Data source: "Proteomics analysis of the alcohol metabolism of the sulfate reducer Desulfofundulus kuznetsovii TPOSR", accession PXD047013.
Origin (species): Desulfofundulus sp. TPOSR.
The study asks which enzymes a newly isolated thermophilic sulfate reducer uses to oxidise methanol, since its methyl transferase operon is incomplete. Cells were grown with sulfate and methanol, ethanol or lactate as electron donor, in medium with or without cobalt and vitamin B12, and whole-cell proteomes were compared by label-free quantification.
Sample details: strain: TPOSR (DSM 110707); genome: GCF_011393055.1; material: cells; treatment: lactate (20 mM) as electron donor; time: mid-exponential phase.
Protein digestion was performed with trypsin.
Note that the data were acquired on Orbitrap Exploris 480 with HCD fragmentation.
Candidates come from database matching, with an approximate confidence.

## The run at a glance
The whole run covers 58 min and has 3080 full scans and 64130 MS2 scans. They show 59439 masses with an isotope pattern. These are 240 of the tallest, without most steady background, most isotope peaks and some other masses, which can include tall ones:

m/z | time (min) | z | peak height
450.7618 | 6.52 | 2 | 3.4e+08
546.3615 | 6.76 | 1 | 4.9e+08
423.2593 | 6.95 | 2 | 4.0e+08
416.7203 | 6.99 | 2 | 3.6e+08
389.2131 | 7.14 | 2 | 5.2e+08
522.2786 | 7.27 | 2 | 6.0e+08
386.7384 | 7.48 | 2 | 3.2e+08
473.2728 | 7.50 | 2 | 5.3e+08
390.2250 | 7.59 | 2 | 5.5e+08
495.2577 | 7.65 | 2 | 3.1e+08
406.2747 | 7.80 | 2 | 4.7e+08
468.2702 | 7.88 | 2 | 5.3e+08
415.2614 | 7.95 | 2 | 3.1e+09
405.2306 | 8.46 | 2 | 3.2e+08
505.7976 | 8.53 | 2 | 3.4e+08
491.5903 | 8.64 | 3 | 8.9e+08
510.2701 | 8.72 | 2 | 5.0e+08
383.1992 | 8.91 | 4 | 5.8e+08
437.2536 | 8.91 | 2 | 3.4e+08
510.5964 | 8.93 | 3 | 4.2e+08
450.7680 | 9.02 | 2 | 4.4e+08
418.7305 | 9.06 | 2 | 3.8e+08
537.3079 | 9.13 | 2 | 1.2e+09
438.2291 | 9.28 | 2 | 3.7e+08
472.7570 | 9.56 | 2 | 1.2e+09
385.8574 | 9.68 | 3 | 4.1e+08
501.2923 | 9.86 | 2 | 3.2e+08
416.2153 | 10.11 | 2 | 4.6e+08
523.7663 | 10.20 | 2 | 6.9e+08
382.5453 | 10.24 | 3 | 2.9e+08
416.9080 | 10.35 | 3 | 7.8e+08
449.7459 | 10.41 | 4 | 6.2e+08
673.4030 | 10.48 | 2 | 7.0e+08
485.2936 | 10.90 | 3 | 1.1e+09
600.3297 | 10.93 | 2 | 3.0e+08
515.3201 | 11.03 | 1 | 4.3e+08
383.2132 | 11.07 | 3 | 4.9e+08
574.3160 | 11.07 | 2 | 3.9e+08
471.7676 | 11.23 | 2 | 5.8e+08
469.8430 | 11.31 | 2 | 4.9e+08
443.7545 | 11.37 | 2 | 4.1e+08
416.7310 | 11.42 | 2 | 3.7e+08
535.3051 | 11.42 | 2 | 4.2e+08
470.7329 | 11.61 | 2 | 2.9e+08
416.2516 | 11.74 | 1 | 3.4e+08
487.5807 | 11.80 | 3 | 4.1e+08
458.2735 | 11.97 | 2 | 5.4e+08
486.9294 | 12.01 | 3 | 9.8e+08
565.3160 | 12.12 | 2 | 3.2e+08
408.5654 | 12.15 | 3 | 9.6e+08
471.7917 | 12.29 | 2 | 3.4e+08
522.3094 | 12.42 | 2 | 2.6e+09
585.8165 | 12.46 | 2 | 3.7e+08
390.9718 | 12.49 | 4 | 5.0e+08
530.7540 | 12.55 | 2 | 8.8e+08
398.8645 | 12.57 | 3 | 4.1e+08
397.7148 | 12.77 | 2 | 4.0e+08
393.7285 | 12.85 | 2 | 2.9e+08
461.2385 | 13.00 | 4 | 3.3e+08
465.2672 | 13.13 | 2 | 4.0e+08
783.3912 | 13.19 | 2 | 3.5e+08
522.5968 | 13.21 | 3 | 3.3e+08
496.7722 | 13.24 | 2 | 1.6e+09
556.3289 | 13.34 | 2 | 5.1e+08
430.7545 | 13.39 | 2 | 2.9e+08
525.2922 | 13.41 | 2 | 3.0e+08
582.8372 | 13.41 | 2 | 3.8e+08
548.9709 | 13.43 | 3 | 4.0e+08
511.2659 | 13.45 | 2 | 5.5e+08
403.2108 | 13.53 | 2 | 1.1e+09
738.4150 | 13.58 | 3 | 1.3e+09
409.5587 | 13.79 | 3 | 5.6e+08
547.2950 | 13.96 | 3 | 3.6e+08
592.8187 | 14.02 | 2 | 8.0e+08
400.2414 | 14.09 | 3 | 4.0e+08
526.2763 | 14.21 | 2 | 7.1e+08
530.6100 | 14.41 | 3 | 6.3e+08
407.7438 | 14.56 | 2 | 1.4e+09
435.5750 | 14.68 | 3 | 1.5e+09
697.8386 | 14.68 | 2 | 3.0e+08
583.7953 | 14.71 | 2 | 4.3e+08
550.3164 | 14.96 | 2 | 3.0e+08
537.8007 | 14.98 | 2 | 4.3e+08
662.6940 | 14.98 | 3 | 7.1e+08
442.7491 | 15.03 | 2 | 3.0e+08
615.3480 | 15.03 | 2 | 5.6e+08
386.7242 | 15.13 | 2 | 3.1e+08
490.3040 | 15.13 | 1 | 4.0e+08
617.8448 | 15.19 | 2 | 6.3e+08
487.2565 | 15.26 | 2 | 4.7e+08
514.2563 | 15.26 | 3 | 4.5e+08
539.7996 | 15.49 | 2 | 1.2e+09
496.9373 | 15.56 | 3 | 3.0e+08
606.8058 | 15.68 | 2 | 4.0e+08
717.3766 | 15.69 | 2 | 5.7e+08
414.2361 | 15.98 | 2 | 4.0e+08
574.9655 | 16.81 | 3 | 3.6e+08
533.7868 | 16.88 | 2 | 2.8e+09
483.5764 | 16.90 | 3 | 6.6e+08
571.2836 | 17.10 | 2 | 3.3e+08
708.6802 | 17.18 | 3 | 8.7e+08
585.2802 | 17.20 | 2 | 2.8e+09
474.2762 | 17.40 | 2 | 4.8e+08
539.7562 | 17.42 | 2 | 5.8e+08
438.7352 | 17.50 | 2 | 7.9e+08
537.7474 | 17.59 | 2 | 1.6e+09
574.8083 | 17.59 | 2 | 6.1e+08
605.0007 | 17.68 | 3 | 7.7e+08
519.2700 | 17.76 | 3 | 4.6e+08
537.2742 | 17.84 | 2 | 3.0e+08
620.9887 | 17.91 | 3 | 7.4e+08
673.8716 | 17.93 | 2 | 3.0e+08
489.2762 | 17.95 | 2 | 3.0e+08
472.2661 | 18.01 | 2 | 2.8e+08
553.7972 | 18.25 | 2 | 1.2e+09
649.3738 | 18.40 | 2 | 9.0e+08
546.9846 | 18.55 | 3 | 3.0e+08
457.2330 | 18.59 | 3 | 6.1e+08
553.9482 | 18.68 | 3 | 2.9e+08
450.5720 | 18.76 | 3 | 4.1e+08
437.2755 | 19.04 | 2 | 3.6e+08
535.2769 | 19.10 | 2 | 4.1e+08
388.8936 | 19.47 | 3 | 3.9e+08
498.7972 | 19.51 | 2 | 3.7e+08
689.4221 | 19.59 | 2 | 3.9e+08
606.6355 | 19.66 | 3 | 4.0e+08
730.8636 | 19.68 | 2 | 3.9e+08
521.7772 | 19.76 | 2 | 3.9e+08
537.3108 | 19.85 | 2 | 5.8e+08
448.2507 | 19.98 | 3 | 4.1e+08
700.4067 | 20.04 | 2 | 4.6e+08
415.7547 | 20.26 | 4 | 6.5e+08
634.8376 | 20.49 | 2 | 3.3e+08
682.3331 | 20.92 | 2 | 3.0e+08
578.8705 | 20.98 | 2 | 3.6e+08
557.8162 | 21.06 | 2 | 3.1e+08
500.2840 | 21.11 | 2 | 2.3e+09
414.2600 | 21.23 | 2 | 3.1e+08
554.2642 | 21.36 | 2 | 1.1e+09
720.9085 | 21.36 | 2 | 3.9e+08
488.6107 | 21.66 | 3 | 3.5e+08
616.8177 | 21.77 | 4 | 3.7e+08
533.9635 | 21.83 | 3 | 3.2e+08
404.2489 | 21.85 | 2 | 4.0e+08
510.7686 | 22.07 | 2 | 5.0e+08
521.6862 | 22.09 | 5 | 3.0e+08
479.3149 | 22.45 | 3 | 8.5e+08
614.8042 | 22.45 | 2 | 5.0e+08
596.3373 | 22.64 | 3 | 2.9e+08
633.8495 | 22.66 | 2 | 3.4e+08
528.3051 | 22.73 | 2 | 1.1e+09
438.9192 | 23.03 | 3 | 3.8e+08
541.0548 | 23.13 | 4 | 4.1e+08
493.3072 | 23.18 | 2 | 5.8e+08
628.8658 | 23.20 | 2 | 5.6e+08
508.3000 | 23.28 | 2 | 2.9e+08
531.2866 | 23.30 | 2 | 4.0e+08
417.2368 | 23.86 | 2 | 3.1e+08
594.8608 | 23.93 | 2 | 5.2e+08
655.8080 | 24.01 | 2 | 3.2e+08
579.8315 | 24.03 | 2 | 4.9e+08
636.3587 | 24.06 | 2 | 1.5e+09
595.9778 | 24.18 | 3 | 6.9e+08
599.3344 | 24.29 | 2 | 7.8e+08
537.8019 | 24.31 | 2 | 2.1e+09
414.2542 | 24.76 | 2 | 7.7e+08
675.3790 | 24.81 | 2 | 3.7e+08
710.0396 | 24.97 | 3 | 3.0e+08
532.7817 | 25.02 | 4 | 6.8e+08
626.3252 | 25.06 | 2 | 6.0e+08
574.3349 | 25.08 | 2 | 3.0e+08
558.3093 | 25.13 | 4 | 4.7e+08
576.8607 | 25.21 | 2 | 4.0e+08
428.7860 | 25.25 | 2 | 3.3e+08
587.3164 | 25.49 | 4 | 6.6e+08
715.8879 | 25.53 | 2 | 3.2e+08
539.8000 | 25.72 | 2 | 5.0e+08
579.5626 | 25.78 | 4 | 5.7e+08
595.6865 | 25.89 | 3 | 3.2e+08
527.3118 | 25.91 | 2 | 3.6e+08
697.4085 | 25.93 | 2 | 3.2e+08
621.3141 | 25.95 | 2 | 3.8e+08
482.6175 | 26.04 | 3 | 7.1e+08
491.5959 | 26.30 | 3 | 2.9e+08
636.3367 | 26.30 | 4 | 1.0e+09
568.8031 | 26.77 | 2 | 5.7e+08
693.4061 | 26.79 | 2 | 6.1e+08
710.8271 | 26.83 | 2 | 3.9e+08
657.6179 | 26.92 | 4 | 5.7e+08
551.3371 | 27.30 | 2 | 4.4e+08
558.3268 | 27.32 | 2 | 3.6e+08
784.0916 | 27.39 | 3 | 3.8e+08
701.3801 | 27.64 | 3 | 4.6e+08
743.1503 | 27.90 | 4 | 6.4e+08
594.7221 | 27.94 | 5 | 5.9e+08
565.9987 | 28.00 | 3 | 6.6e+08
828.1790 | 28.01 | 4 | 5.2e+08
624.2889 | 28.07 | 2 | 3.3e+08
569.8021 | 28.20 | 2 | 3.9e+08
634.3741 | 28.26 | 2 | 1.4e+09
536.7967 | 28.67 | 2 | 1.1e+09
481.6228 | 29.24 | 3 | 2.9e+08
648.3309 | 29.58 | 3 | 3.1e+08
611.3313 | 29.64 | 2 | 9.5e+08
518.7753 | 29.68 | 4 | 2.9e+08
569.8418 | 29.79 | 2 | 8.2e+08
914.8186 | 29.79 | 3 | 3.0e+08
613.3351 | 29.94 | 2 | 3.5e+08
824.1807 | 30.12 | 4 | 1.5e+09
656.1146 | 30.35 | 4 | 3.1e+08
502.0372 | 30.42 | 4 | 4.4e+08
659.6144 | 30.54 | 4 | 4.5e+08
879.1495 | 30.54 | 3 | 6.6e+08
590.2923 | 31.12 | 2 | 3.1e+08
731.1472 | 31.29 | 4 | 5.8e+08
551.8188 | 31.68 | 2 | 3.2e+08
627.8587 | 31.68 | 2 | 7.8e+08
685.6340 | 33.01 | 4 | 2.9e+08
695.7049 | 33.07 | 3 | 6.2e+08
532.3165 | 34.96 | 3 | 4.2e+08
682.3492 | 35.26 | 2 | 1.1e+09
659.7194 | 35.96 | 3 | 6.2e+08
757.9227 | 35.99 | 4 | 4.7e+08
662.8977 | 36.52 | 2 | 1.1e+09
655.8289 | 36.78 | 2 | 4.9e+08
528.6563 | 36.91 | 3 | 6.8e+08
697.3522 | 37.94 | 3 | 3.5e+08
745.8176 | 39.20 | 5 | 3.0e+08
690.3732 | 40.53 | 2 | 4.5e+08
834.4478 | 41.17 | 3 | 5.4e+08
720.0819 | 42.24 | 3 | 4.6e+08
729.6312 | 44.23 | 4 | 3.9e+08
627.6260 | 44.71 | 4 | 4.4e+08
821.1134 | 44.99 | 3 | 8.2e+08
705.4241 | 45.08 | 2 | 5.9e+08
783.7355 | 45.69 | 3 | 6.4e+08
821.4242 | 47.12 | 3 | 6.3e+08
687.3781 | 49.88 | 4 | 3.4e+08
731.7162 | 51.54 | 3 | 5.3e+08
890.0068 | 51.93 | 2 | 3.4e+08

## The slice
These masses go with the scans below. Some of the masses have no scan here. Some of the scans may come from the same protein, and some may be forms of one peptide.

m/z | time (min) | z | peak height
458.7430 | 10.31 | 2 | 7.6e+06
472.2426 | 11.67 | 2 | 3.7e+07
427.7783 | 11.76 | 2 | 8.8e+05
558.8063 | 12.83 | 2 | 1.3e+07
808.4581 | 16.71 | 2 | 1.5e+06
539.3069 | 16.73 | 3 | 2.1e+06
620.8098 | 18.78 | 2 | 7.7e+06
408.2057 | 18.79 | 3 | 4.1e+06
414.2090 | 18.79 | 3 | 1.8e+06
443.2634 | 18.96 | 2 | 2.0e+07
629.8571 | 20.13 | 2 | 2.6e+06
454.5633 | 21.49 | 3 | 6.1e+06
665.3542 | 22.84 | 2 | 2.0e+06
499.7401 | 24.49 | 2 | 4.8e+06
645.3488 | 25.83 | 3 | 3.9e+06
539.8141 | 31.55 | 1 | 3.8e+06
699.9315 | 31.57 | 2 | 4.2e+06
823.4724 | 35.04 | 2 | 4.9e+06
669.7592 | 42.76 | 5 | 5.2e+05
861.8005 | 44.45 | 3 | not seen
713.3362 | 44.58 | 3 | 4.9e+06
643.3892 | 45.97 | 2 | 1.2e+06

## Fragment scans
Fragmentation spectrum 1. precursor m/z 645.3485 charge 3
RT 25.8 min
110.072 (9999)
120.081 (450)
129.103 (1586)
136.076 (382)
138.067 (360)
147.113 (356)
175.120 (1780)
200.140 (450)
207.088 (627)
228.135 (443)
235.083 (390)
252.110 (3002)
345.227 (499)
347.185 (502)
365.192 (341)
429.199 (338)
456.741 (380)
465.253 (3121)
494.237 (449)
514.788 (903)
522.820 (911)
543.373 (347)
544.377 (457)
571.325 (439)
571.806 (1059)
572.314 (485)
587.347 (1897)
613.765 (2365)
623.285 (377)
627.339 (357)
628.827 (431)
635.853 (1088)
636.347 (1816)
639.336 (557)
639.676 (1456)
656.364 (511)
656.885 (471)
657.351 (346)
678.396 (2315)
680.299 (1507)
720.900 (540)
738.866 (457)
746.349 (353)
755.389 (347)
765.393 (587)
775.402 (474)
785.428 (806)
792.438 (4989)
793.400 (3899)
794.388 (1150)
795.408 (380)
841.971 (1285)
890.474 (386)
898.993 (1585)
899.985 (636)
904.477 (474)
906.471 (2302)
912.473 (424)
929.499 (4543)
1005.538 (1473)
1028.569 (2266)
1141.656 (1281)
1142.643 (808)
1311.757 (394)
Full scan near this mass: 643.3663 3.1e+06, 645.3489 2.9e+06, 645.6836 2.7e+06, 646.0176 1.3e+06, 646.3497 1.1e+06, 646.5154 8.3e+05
Peak identities: no assignments
Candidate: none found

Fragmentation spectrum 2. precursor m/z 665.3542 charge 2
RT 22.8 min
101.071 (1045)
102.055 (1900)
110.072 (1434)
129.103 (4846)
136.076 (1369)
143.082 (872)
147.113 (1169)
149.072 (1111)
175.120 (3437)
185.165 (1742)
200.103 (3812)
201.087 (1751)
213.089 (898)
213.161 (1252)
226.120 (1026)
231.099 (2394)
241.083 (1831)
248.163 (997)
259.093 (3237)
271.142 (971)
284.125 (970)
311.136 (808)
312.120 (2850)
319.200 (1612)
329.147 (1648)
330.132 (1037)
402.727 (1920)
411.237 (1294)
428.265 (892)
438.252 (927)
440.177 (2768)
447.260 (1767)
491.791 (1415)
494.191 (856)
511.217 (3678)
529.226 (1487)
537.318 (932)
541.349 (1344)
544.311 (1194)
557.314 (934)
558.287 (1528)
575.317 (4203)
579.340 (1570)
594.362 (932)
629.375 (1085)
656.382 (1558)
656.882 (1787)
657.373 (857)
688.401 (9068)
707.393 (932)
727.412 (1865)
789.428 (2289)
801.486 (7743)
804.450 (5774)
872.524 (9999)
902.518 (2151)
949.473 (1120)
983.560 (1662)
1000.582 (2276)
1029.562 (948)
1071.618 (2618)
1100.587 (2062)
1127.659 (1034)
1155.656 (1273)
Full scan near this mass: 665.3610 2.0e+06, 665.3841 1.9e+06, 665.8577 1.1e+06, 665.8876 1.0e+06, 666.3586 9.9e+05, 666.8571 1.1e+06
Peak identities: 147.113: y1 | 248.163: y2 | 319.200: y3 | 447.260: y4 | 575.317: y5 | 688.401: y6 | 801.486: y7 | 872.524: y8 | 1000.582: y9 | 1071.618: y10 | 259.093: b2 | 330.132: b3 | 529.226: b5 | 129.103: y1-H2O | 558.287: y5-NH3 | 983.560: y9-NH3 | 491.791: y9-H2O^2 | 241.083: b2-H2O | 312.120: b3-H2O | 440.177: b4-H2O | 511.217: b5-H2O | 102.055: a1 | 231.099: a2 | 200.103: int AQ | 201.087: int EA | 271.142: int AQA | 311.136: int EAQ-H2O | 329.147: int EAQ | 101.071: Imm-Q
Candidate: EEAQAIIQQATK
How sure: almost certain, 99%
From: ATP synthase subunit b (atpF, A0A1M6HP03, Desulfofundulus thermosubterraneus)
Another precursor seems to contribute: VLAYRGEIPGVR (2+, m/z 665.39): 175.120: y1 | 213.161: b2 | 428.265: y4 | 541.349: y5 | 727.412: y7 | 789.428: b7 | 902.518: b8 | 1155.656: b11

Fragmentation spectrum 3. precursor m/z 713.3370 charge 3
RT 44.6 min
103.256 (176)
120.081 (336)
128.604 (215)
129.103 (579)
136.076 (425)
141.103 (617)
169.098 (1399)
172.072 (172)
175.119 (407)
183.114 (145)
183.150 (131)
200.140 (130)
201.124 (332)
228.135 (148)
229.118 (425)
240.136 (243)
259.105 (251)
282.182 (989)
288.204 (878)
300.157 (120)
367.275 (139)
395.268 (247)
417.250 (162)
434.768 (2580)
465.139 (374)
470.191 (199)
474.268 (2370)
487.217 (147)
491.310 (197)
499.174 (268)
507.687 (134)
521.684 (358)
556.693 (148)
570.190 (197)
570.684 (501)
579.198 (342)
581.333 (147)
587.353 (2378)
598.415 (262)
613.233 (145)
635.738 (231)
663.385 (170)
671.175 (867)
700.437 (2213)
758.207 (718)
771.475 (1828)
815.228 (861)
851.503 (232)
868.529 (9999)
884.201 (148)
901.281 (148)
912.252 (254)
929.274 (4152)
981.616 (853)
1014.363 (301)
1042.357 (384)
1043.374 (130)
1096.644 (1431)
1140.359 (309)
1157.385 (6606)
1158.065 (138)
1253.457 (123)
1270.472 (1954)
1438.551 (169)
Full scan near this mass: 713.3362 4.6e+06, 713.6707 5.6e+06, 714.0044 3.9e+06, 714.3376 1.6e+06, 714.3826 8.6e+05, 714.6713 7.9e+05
Peak identities: no assignments
Candidate: not identified

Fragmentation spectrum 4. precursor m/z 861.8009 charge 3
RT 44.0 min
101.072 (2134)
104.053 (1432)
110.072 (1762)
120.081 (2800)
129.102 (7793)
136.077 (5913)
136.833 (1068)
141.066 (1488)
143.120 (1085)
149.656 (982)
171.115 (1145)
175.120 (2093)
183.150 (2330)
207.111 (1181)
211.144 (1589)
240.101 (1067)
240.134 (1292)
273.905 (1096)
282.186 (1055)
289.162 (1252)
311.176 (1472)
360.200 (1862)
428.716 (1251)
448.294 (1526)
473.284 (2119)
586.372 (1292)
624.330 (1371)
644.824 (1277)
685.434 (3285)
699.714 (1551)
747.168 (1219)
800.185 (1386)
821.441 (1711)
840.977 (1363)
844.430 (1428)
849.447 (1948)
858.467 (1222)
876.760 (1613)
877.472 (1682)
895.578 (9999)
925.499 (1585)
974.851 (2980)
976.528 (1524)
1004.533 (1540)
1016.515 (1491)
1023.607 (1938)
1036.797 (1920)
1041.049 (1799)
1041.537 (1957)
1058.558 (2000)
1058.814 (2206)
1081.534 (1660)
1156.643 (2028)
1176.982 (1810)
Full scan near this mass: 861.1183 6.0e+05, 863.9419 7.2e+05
Peak identities: 175.120: y1 | 289.162: y3 | 360.200: y4 | 473.284: y5 | 586.372: y6 | 685.434: y7 | 895.578: y9 | 448.294: y9^2 | 141.066: b2-H2O | 101.072: Imm-Q | 136.077: Imm-Y
Candidate: GTNPEASIKALEAYDQPIVLLAGGR
How sure: highly likely, 90%
From: UDP-N-acetylmuramoylalanine--D-glutamate ligase (murD, A0A1M6CCH0, Desulfofundulus thermosubterraneus)

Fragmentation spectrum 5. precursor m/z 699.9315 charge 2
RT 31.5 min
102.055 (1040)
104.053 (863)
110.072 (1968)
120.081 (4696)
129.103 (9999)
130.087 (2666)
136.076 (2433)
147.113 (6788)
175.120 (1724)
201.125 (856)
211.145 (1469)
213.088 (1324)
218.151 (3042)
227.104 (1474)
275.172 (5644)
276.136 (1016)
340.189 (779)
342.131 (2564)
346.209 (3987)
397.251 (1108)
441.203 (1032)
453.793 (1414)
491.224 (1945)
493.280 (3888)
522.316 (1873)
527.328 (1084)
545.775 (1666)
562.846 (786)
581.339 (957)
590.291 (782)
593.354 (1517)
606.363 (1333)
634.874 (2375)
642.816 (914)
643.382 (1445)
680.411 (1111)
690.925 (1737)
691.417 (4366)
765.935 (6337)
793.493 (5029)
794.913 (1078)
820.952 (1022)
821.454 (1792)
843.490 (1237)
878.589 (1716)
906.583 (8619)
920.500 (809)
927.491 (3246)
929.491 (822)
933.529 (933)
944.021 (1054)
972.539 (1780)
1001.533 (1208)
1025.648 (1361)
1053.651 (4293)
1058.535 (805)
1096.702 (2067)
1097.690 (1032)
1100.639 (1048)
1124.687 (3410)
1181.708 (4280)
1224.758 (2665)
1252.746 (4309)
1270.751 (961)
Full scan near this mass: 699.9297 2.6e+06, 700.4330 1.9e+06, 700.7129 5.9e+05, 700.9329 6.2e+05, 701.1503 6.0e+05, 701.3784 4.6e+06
Peak identities: 147.113: y1 | 218.151: y2 | 275.172: y3 | 346.209: y4 | 493.280: y5 | 606.363: y6 | 643.382: y12^2 | 211.145: b2 | 581.339: b5 | 680.411: b6 | 793.493: b7 | 397.251: b7^2 | 906.583: b8 | 453.793: b8^2 | 1053.651: b9 | 527.328: b9^2 | 1124.687: b10 | 562.846: b10^2 | 1181.708: b11 | 1252.746: b12 | 129.103: y1-H2O | 130.087: y1-NH3 | 201.125: y2-NH3 | 634.874: y12-NH3^2 | 878.589: a8 | 1025.648: a9 | 1224.758: a12 | 690.925: p-H2O^2 | 691.417: p-NH3^2 | 276.136: int FAG | 120.081: Imm-F
Candidate: LPVRDVLIFAGAK
How sure: almost certain, 99%
From: Formate--tetrahydrofolate ligase (fhs, A0A1M6DXT7, Desulfofundulus thermosubterraneus)

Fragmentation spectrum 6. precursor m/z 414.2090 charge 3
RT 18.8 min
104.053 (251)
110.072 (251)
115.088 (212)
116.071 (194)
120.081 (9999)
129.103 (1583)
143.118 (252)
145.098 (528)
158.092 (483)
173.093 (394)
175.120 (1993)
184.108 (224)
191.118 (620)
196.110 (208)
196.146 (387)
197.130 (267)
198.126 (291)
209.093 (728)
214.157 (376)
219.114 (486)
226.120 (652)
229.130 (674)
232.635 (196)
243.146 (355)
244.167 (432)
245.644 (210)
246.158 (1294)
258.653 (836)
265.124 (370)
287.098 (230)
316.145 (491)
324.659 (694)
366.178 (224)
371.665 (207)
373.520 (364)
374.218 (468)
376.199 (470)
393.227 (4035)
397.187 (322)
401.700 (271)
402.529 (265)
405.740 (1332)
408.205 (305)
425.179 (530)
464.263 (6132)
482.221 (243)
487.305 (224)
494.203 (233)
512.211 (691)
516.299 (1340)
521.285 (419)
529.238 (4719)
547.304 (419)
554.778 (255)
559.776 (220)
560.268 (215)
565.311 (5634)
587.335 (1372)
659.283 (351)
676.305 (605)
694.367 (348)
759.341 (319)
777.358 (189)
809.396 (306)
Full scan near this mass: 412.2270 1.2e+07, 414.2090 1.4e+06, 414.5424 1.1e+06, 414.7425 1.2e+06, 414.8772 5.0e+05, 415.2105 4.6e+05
Peak identities: 175.120: y1 | 246.158: y2 | 393.227: y3 | 464.263: y4 | 232.635: y4^2 | 565.311: y5 | 243.146: b2 | 529.238: b5 | 265.124: b5^2 | 676.305: b6 | 777.358: b7 | 158.092: y1-NH3 | 229.130: y2-NH3 | 376.199: y3-NH3 | 547.304: y5-H2O | 694.367: y6-H2O | 809.396: y7-H2O | 554.778: y10-H2O^2 | 226.120: b2-NH3 | 397.187: b4-NH3 | 512.211: b5-NH3 | 659.283: b6-NH3 | 759.341: b7-H2O | 408.205: p-H2O^3 | 145.098: int TA-CO | 173.093: int TA | 191.118: int AF-CO | 219.114: int AF | 287.098: int GND | 120.081: Imm-F
Candidate: NKGNDFTAFAR
How sure: almost certain, 98%
From: UDP-N-acetylmuramoylalanine--D-glutamate ligase (murD, A0A1M6CCH0, Desulfofundulus thermosubterraneus)

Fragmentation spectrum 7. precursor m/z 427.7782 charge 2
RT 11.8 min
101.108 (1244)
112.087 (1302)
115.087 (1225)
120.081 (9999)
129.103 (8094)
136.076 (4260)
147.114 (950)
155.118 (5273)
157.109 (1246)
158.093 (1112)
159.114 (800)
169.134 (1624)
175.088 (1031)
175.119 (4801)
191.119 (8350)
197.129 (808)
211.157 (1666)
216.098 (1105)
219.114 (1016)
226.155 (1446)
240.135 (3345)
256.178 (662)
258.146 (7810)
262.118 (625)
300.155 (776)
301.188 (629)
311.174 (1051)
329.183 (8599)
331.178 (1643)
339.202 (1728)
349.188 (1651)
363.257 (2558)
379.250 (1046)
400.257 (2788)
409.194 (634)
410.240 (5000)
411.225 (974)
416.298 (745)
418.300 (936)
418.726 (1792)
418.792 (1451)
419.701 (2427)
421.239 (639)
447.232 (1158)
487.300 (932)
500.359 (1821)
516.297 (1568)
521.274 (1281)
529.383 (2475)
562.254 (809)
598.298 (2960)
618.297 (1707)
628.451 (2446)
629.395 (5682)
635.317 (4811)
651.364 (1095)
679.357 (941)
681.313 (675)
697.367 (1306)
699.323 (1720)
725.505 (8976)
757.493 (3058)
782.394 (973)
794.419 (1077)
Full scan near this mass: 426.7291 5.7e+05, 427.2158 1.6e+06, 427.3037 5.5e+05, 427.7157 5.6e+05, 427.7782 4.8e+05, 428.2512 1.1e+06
Peak identities: 175.119: y1 | 500.359: y4 | 629.395: y5 | 757.493: y6 | 379.250: y6^2 | 226.155: b2 | 157.109: y1-H2O | 158.093: y1-NH3 | 101.108: Imm-K | 112.087: Imm-R-NH3
Candidate: PKEVLIR
How sure: highly likely, 90%
From: 4Fe-4S ferredoxin (GFC01_11205, A0A6N7IUM3, Desulfofundulus thermobenzoicus)

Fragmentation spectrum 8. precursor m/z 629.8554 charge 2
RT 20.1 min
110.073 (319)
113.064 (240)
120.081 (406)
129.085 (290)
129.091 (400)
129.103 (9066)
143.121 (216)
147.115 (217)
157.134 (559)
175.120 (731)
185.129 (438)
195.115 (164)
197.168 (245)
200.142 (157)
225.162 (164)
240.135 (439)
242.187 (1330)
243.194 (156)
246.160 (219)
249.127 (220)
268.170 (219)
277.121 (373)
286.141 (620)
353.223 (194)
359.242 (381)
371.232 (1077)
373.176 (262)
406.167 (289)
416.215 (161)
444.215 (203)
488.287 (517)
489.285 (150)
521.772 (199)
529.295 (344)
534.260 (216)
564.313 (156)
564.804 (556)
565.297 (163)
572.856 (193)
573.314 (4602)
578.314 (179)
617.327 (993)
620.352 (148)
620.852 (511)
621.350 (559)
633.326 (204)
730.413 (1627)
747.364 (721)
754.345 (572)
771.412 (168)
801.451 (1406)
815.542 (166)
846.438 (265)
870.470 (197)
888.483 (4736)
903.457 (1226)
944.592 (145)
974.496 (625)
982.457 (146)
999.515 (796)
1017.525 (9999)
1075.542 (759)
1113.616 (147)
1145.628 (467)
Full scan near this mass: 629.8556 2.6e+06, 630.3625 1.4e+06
Peak identities: 175.120: y1 | 246.160: y2 | 359.242: y3 | 488.287: y4 | 617.327: y5 | 730.413: y6 | 801.451: y7 | 888.483: y8 | 1017.525: y9 | 1145.628: y10 | 573.314: y10^2 | 242.187: b2 | 371.232: b3 | 529.295: b5 | 870.470: y8-H2O | 999.515: y9-H2O | 564.313: y10-H2O^2 | 564.804: y10-NH3^2 | 225.162: b2-NH3 | 353.223: b3-H2O | 620.852: p-H2O^2 | 621.350: p-NH3^2 | 157.134: int AL-CO | 185.129: int AL | 416.215: int KESA
Candidate: IKESALEEIAR
How sure: almost certain, 99%
From: ATP synthase subunit b (atpF, A0A1M6HP03, Desulfofundulus thermosubterraneus)

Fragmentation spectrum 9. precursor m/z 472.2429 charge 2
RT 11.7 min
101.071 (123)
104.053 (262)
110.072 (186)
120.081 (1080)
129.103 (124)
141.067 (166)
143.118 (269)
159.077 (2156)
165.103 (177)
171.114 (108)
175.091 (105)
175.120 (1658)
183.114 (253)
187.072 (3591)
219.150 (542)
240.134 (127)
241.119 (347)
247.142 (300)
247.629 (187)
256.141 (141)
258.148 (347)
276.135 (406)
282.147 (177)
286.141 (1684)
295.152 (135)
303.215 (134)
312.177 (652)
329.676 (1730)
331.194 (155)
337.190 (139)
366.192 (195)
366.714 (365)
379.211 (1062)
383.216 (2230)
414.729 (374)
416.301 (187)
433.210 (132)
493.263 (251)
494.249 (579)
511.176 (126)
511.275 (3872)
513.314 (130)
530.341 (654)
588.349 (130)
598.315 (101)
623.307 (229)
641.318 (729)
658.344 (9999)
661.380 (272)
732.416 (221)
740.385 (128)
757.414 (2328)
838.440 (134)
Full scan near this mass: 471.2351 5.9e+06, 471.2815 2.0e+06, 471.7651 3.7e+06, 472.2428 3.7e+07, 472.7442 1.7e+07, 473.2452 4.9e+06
Peak identities: 175.120: y1 | 312.177: y2 | 383.216: y3 | 511.275: y4 | 256.141: y4^2 | 658.344: y5 | 329.676: y5^2 | 757.414: y6 | 379.211: y6^2 | 414.729: y7^2 | 187.072: b2 | 286.141: b3 | 433.210: b4 | 295.152: y2-NH3 | 366.192: y3-NH3 | 493.263: y4-H2O | 494.249: y4-NH3 | 247.629: y4-NH3^2 | 641.318: y5-NH3 | 740.385: y6-NH3 | 159.077: a2 | 258.148: a3 | 143.118: int AV-CO | 171.114: int AV | 276.135: int FQ | 101.071: Imm-Q | 110.072: Imm-H | 120.081: Imm-F
Candidate: DAVFQAHR
How sure: almost certain, 99%
From: UDP-N-acetylmuramoylalanine--D-glutamate ligase (murD, A0A1M6CCH0, Desulfofundulus thermosubterraneus)

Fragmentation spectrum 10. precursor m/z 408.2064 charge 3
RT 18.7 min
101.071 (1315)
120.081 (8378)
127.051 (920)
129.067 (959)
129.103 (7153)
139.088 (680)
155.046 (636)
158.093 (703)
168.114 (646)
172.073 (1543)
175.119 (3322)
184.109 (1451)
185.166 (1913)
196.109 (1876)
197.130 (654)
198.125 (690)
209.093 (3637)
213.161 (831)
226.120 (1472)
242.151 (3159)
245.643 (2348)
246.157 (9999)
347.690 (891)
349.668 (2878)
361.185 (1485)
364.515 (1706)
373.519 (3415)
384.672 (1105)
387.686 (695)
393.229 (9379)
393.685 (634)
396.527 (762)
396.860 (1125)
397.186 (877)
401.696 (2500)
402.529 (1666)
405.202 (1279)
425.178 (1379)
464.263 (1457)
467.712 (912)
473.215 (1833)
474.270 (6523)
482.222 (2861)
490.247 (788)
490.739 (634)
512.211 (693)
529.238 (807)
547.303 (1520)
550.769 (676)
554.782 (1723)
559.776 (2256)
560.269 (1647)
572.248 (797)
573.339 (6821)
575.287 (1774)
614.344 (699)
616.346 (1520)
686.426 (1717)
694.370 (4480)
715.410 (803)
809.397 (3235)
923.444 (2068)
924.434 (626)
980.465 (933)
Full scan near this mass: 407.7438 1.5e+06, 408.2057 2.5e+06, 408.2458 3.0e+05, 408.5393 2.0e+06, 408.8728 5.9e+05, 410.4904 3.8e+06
Against scan 6, this peptide measures about 18.01 Da lighter. The peaks in common include that scan's b5, y1, y2, y3 and y4. Shifted by that mass: that scan's y5 to 547.303.
Peak identities: 175.119: y1 | 246.157: y2 | 393.229: y3 | 464.263: y4 | 547.303: y5 | 694.370: y6 | 347.690: y6^2 | 809.397: y7 | 405.202: y7^2 | 923.444: y8 | 980.465: y9 | 490.739: y9^2 | 554.782: y10^2 | 529.238: b5 | 158.093: y1-NH3 | 482.222: y9-NH3^2 | 226.120: b2-NH3 | 397.186: b4-NH3 | 512.211: b5-NH3 | 402.529: p-NH3^3 | 172.073: int GN | 120.081: Imm-F
Candidate: NKGNDFT[Dehydrated]AFAR
How sure: highly likely, 90%
From: UDP-N-acetylmuramoylalanine--D-glutamate ligase (murD, A0A1M6CCH0, Desulfofundulus thermosubterraneus)

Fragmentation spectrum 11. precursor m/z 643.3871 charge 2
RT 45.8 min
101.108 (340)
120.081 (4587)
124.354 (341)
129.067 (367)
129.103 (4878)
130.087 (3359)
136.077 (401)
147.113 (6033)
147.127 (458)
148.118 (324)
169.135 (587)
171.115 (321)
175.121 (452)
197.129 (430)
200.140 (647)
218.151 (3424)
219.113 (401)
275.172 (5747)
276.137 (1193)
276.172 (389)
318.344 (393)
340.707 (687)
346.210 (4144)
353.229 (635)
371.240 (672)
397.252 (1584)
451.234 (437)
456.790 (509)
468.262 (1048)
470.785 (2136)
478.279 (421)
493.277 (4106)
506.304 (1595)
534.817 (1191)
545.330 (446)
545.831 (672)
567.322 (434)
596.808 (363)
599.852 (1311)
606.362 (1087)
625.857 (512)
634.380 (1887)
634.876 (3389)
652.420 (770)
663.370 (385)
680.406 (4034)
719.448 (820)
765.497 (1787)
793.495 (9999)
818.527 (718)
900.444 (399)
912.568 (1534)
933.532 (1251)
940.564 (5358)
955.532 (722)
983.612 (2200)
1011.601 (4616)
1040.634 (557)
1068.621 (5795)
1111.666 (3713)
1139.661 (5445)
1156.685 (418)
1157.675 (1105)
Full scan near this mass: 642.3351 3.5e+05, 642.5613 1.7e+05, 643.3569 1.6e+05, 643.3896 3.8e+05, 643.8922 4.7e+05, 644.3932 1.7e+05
Relative to scan 5, this peptide measures about 113.09 Da lighter. Shared peaks include scan 5's y1, y2, y3, y4, y5 and y6. Moved by the same mass, divided by the ion's charge: that scan's b5 to 468.262 (b4 here), b6 to 567.322 (b5 here), b7 to 680.406 (b6 here), b7^2 to 340.707 (b6^2 here), b8 to 793.495 (b7 here).
Peak identities: 147.113: y1 | 218.151: y2 | 275.172: y3 | 346.210: y4 | 493.277: y5 | 606.362: y6 | 719.448: y7 | 818.527: y8 | 933.532: y9 | 545.330: y10^2 | 197.129: b2 | 353.229: b3 | 468.262: b4 | 567.322: b5 | 680.406: b6 | 340.707: b6^2 | 793.495: b7 | 397.252: b7^2 | 940.564: b8 | 470.785: b8^2 | 1011.601: b9 | 506.304: b9^2 | 1068.621: b10 | 534.817: b10^2 | 1139.661: b11 | 129.103: y1-H2O | 130.087: y1-NH3 | 200.140: y2-H2O | 451.234: b4-NH3 | 169.135: a2 | 652.420: a6 | 765.497: a7 | 912.568: a8 | 983.612: a9 | 1040.634: a10 | 1111.666: a11 | 634.380: p-H2O^2 | 634.876: p-NH3^2 | 129.067: int AG | 219.113: int FA | 276.137: int FAG | 101.108: Imm-K | 120.081: Imm-F | 148.118: y1 M+1
Candidate: PVRDVLIFAGAK
How sure: almost certain, 99%
From: Formate--tetrahydrofolate ligase (fhs, A0A1M6DXT7, Desulfofundulus thermosubterraneus)

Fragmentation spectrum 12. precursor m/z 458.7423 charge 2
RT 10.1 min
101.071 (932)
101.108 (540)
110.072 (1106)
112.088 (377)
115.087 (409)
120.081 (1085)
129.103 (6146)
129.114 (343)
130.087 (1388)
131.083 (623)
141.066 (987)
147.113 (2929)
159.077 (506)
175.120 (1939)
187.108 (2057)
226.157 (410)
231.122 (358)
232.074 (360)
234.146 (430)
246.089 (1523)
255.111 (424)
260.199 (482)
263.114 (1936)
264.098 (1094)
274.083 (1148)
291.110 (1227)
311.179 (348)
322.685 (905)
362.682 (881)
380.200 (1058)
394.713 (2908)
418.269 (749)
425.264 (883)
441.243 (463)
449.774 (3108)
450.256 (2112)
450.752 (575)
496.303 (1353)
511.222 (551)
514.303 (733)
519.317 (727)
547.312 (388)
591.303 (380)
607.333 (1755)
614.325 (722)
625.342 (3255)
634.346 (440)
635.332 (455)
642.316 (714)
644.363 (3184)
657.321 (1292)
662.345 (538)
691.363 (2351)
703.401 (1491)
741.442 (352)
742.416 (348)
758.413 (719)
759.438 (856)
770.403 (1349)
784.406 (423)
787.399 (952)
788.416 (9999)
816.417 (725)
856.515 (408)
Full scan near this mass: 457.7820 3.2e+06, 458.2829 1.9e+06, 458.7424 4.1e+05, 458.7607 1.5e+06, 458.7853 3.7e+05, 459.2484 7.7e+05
Peak identities: 147.113: y1 | 260.199: y2 | 418.269: y4 | 547.312: y5 | 644.363: y6 | 322.685: y6^2 | 758.413: y7 | 159.077: b2 | 129.103: y1-H2O | 130.087: y1-NH3 | 141.066: b2-H2O | 255.111: b3-H2O | 131.083: a2 | 101.108: Imm-K
Candidate: GTNPEASIK
How sure: highly likely, 95%
From: UDP-N-acetylmuramoylalanine--D-glutamate ligase (murD, A0A1M6CCH0, Desulfofundulus thermosubterraneus)

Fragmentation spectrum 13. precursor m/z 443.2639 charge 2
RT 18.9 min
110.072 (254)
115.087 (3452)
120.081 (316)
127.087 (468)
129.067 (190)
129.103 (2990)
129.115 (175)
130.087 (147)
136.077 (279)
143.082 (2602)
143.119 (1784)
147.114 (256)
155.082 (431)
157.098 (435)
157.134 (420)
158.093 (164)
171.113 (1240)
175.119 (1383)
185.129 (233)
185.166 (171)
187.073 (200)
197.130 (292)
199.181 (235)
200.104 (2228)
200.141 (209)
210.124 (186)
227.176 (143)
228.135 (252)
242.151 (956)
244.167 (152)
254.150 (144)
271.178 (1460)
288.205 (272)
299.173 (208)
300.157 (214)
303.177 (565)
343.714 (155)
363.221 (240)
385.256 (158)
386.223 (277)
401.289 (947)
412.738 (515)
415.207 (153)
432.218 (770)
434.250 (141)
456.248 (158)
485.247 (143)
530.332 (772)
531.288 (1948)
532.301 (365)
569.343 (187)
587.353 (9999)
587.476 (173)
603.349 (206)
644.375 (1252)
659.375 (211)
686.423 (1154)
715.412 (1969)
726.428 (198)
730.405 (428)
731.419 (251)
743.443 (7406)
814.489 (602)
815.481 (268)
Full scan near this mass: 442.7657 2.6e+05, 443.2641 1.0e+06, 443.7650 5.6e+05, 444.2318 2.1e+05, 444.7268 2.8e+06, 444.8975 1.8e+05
Peak identities: 175.119: y1 | 288.205: y2 | 401.289: y3 | 530.332: y4 | 587.353: y5 | 686.423: y6 | 343.714: y6^2 | 743.443: y7 | 814.489: y8 | 143.082: b2 | 200.104: b3 | 299.173: b4 | 158.093: y1-NH3 | 271.178: y2-NH3 | 569.343: y5-H2O | 363.221: y7-H2O^2 | 115.087: a2 | 129.067: int AG | 129.103: int GV-CO | 157.098: int GV | 187.073: int GE | 199.181: int II-CO | 227.176: int II | 228.135: int AGV | 300.157: int GEI | 129.115: Imm-R
Candidate: AAGVGEIIR
How sure: almost certain, 99%
From: UDP-N-acetylmuramoylalanine--D-glutamate ligase (murD, A0A1M6CCH0, Desulfofundulus thermosubterraneus)

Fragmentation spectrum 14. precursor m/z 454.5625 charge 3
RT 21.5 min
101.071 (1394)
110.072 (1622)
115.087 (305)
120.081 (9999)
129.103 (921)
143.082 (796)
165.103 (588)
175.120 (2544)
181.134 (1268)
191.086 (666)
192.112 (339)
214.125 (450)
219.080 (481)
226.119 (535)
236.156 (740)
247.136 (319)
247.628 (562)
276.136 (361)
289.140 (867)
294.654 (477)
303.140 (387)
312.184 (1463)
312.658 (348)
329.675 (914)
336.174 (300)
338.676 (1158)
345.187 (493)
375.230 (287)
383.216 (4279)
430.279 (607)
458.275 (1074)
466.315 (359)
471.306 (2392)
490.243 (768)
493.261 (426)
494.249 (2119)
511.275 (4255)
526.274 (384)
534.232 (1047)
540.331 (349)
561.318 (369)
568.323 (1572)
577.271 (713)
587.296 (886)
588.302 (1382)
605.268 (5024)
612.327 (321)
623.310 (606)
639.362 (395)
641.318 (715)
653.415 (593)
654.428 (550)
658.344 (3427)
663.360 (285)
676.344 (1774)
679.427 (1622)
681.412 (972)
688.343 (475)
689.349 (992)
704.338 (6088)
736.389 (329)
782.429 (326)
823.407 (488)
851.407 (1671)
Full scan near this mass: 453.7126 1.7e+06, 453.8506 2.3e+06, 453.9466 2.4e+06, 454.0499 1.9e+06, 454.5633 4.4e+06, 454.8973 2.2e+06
Peak identities: no assignments
Candidate: no reliable match

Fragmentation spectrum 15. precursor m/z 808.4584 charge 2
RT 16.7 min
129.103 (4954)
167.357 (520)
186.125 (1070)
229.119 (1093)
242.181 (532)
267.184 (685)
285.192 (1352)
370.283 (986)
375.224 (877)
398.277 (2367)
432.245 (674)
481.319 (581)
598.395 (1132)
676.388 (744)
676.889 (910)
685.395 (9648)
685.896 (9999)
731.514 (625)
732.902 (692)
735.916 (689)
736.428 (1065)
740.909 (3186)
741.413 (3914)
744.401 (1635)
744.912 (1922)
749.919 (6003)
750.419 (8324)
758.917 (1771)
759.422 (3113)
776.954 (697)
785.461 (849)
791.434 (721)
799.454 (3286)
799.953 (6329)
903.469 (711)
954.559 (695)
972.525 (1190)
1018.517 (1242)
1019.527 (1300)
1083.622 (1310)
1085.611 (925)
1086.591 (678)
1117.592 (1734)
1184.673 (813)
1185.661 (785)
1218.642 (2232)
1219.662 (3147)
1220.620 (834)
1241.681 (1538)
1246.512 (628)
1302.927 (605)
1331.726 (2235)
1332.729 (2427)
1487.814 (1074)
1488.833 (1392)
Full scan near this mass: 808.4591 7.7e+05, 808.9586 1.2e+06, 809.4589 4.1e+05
Peak identities: 375.224: y3 | 432.245: y4 | 1018.517: y9 | 1117.592: y10 | 1218.642: y11 | 1331.726: y12 | 1487.814: y14 | 744.401: y14^2 | 186.125: b2 | 285.192: b3 | 398.277: b4 | 598.395: b6 | 954.559: b9 | 1083.622: b10 | 1184.673: b11 | 1241.681: b12 | 685.395: b13^2 | 749.919: b14^2 | 229.119: y2-H2O | 267.184: b3-H2O | 481.319: b5-H2O | 676.388: b13-H2O^2 | 676.889: b13-NH3^2 | 740.909: b14-H2O^2 | 741.413: b14-NH3^2 | 370.283: a4 | 799.454: p-H2O^2 | 799.953: p-NH3^2 | 685.896: b13^2 M+1 | 750.419: b14^2 M+1 | 1019.527: y9 M+1 | 1332.729: y12 M+1
Candidate: KGVLTVAREETGKEV
How sure: almost certain, 99%
From: PASTA domain-containing protein (SAMN02745219_00291, A0A1M6B343, Desulfofundulus thermosubterraneus)

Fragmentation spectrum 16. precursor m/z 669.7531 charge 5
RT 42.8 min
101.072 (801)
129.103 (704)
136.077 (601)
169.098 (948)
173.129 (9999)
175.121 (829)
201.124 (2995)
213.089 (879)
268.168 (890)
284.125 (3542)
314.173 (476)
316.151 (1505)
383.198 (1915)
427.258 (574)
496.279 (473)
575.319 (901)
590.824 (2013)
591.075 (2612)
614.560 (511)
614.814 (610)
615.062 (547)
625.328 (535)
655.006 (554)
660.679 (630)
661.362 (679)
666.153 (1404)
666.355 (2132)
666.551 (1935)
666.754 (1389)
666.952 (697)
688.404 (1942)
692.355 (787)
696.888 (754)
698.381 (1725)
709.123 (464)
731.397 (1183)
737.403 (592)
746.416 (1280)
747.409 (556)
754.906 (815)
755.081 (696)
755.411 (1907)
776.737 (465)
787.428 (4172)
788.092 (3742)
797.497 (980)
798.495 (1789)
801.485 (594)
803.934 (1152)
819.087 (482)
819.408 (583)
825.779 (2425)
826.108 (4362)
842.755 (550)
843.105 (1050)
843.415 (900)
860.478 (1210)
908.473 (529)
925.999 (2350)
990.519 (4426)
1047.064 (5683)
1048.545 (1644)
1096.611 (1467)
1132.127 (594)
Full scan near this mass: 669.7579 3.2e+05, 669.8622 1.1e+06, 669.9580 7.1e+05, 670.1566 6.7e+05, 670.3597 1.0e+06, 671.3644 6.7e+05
Against scan 2, this peptide measures about 2015.04 Da heavier. Recurring here: scan 2's y5, y6 and y7.
Peak identities: 575.319: y5 | 688.404: y6 | 801.485: y7 | 129.103: y1-H2O | 908.473: b8-NH3 | 692.355: b12-H2O^2 | 101.072: a1 | 666.153: p-H2O^5 | 666.355: p-NH3^5 | 136.077: Imm-Y | 666.551: p-NH3^5 M+1 | 666.754: p-NH3^5 M+2 | 666.952: p-NH3^5 M+3
Candidate: QAEALRQQYLAEMQKAREEAQAIIQQATK
How sure: about even, 60%
From: ATP synthase subunit b (atpF, A0A1M6HP03, Desulfofundulus thermosubterraneus), if the peptide is right

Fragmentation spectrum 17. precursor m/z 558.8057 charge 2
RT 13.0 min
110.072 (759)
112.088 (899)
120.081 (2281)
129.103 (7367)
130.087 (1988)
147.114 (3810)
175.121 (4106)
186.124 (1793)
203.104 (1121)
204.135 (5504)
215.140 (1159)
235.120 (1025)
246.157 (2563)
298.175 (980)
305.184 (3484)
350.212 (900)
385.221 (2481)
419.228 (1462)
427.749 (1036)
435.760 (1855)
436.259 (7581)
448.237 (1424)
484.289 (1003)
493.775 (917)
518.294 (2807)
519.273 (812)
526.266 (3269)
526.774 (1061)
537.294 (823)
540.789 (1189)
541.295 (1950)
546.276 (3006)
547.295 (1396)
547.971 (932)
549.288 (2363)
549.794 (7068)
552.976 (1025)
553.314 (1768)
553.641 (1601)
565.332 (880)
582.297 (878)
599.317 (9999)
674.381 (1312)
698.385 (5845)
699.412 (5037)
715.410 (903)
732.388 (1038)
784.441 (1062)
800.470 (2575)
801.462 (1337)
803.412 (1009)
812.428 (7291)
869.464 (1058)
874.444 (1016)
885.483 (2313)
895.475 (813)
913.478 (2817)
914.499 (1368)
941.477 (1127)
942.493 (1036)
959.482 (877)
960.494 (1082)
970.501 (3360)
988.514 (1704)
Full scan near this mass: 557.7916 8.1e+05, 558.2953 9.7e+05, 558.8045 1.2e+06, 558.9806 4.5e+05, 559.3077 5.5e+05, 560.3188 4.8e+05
Peak identities: 147.114: y1 | 204.135: y2 | 305.184: y3 | 419.228: y4 | 518.294: y5 | 732.388: y7 | 385.221: b3 | 484.289: b4 | 599.317: b5 | 698.385: b6 | 812.428: b7 | 913.478: b8 | 970.501: b9 | 129.103: y1-H2O | 130.087: y1-NH3 | 186.124: y2-H2O | 942.493: y9-H2O | 448.237: b8-H2O^2 | 885.483: a8 | 112.088: Imm-R-NH3
Candidate: RIDVDVNTGK
How sure: almost certain, 99%
From: Formate--tetrahydrofolate ligase (fhs, A0A1M6DXT7, Desulfofundulus thermosubterraneus)

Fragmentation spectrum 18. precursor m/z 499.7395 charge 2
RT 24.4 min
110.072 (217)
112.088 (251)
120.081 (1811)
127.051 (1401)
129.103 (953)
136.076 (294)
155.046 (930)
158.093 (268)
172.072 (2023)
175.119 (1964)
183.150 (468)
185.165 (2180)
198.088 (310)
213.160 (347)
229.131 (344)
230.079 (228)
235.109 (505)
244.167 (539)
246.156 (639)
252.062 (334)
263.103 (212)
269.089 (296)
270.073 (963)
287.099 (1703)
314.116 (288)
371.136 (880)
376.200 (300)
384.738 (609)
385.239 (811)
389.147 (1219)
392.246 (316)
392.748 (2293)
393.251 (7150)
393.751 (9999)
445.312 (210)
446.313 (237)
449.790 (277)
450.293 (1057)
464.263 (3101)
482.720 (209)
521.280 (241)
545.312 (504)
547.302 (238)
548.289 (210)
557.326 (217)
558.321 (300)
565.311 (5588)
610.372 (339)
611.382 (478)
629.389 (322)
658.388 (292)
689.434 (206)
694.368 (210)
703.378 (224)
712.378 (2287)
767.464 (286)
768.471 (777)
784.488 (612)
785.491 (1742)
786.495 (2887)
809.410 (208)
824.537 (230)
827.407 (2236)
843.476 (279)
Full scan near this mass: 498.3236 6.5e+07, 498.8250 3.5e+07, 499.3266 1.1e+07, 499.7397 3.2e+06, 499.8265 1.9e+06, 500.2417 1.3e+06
Compared with scan 6, the neutral mass is about 242.14 Da lighter. The peaks in common include that scan's y1, y2, y4 and y5. Shifted by that mass: scan 6's b5 to 287.099 (b3 here).
Peak identities: 175.119: y1 | 246.156: y2 | 464.263: y4 | 565.311: y5 | 712.378: y6 | 827.407: y7 | 172.072: b2 | 287.099: b3 | 158.093: y1-NH3 | 229.131: y2-NH3 | 376.200: y3-NH3 | 547.302: y5-H2O | 548.289: y5-NH3 | 694.368: y6-H2O | 155.046: b2-NH3 | 269.089: b3-H2O | 270.073: b3-NH3 | 112.088: Imm-R-NH3 | 120.081: Imm-F
Candidate: GNDFTAFAR
How sure: almost certain, 99%
From: UDP-N-acetylmuramoylalanine--D-glutamate ligase (murD, A0A1M6CCH0, Desulfofundulus thermosubterraneus)

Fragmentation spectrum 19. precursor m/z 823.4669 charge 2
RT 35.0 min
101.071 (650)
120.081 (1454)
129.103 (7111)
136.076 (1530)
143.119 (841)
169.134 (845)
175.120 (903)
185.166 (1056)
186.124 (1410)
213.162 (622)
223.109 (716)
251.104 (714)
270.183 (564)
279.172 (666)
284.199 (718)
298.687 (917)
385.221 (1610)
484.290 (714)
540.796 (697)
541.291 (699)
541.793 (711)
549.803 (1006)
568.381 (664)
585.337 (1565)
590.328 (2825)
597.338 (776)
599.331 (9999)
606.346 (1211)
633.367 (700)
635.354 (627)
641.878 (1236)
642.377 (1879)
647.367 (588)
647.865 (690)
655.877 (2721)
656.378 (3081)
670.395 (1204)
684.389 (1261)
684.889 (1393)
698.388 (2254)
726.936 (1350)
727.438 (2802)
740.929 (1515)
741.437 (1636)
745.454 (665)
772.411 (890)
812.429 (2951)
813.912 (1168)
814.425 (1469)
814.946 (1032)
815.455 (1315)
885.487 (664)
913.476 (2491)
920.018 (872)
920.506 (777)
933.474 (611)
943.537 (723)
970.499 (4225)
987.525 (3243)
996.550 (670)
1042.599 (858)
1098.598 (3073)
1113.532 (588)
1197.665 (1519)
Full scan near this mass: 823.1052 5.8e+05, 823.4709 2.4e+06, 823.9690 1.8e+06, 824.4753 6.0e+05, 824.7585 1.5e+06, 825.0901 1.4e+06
Relative to scan 17, this peptide measures about 529.32 Da heavier. Shared peaks include that scan's b3, b4, b6, b7, b8 and b9.
Peak identities: 279.172: y2 | 385.221: b3 | 484.290: b4 | 698.388: b6 | 812.429: b7 | 913.476: b8 | 970.499: b9 | 1098.598: b10 | 549.803: b10^2 | 1197.665: b11 | 599.331: b11^2 | 655.877: b12^2 | 684.389: b13^2 | 740.929: b14^2 | 540.796: b10-H2O^2 | 541.291: b10-NH3^2 | 590.328: b11-H2O^2 | 647.367: b12-NH3^2 | 670.395: a6 | 885.487: a8 | 185.166: int VI-CO | 186.124: int GK | 213.162: int VI | 270.183: int VIG | 284.199: int IGL | 120.081: Imm-F | 541.793: b10-NH3^2 M+1 | 647.865: b12-NH3^2 M+1 | 656.378: b12^2 M+1 | 684.889: b13^2 M+1 | 741.437: b14^2 M+1
Candidate: RIDVDVNTGKVIGLF
How sure: almost certain, 99%
From: Formate--tetrahydrofolate ligase (fhs, A0A1M6DXT7, Desulfofundulus thermosubterraneus)

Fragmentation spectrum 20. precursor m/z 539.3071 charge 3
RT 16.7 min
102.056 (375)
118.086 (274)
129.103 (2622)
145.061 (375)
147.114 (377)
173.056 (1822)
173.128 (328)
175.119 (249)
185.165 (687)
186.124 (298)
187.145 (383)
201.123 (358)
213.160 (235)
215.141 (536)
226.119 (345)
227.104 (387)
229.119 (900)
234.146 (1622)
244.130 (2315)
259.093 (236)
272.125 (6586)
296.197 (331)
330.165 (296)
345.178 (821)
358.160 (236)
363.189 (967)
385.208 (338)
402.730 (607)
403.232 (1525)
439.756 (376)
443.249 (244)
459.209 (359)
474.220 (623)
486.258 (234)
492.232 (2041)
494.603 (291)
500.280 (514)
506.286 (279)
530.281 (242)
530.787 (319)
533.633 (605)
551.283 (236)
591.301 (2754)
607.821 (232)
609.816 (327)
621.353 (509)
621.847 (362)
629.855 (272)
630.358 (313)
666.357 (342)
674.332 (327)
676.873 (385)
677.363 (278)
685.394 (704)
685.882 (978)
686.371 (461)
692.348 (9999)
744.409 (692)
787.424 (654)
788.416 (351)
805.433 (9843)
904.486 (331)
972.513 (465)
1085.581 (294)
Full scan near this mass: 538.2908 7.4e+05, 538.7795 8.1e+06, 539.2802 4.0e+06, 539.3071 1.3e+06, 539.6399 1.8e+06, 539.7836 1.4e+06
The same neutral mass as scan 15, in a different charge state and at about the same time. Shared peaks include scan 15's b2, b13^2 and y14^2.
Peak identities: 118.086: y1 | 609.816: y11^2 | 666.357: y12^2 | 744.409: y14^2 | 186.124: b2 | 621.353: b12^2 | 685.394: b13^2 | 229.119: y2-H2O | 676.873: b13-NH3^2 | 533.633: p-NH3^3 | 102.056: Imm-E
Candidate: KGVLTVAREETGKEV
How sure: highly likely, 90%
From: PASTA domain-containing protein (SAMN02745219_00291, A0A1M6B343, Desulfofundulus thermosubterraneus)

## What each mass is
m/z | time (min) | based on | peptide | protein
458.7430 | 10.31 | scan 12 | GTNPEASIK | murD
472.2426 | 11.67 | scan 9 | DAVFQAHR | murD
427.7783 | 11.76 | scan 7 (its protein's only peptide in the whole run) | PKEVLIR | 4Fe-4S ferredoxin (A0A6N7IUM3) (rests on one peptide)
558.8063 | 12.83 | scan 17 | RIDVDVNTGK | fhs
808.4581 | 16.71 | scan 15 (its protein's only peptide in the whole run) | KGVLTVAREETGKEV | PASTA domain-containing protein (A0A1M6B343) (rests on one peptide)
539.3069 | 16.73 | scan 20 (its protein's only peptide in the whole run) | KGVLTVAREETGKEV | PASTA domain-containing protein (A0A1M6B343) (rests on one peptide)
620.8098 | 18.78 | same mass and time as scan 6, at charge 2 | NKGNDFTAFAR | murD
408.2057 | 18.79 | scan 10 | NKGNDFT[Dehydrated]AFAR | murD
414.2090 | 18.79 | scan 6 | NKGNDFTAFAR | murD
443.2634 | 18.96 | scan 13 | AAGVGEIIR | murD
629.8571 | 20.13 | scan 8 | IKESALEEIAR | atpF
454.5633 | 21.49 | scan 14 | unknown | -
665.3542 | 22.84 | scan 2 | EEAQAIIQQATK | atpF
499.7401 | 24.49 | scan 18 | GNDFTAFAR | murD
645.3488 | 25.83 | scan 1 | unknown | -
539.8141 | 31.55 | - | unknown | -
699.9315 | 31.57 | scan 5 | LPVRDVLIFAGAK | fhs
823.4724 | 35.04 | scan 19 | RIDVDVNTGKVIGLF | fhs
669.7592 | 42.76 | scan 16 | QAEALRQQYLAEMQKAREEAQAIIQQATK (uncertain) | atpF, if the peptide is right
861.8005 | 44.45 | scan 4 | GTNPEASIKALEAYDQPIVLLAGGR | murD
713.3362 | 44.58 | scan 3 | unknown | -
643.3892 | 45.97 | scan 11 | PVRDVLIFAGAK | fhs

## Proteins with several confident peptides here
- Scans 2 and 8: 2 peptides of ATP synthase subunit b (atpF, A0A1M6HP03, Desulfofundulus thermosubterraneus). These scans cover residues 73-84 and 104-114 of its 164 residues. Scan 16 may belong here too.
- Scans 4, 6, 9, 10, 12, 13 and 18: 6 peptides of UDP-N-acetylmuramoylalanine--D-glutamate ligase (murD, A0A1M6CCH0, Desulfofundulus thermosubterraneus). These scans cover residues 332-367, 392-400 and 406-413 of its 459 residues.
- Scans 5, 11, 17 and 19: 4 peptides of Formate--tetrahydrofolate ligase (fhs, A0A1M6DXT7, Desulfofundulus thermosubterraneus). These scans cover residues 537-549 and 572-586 of its 586 residues.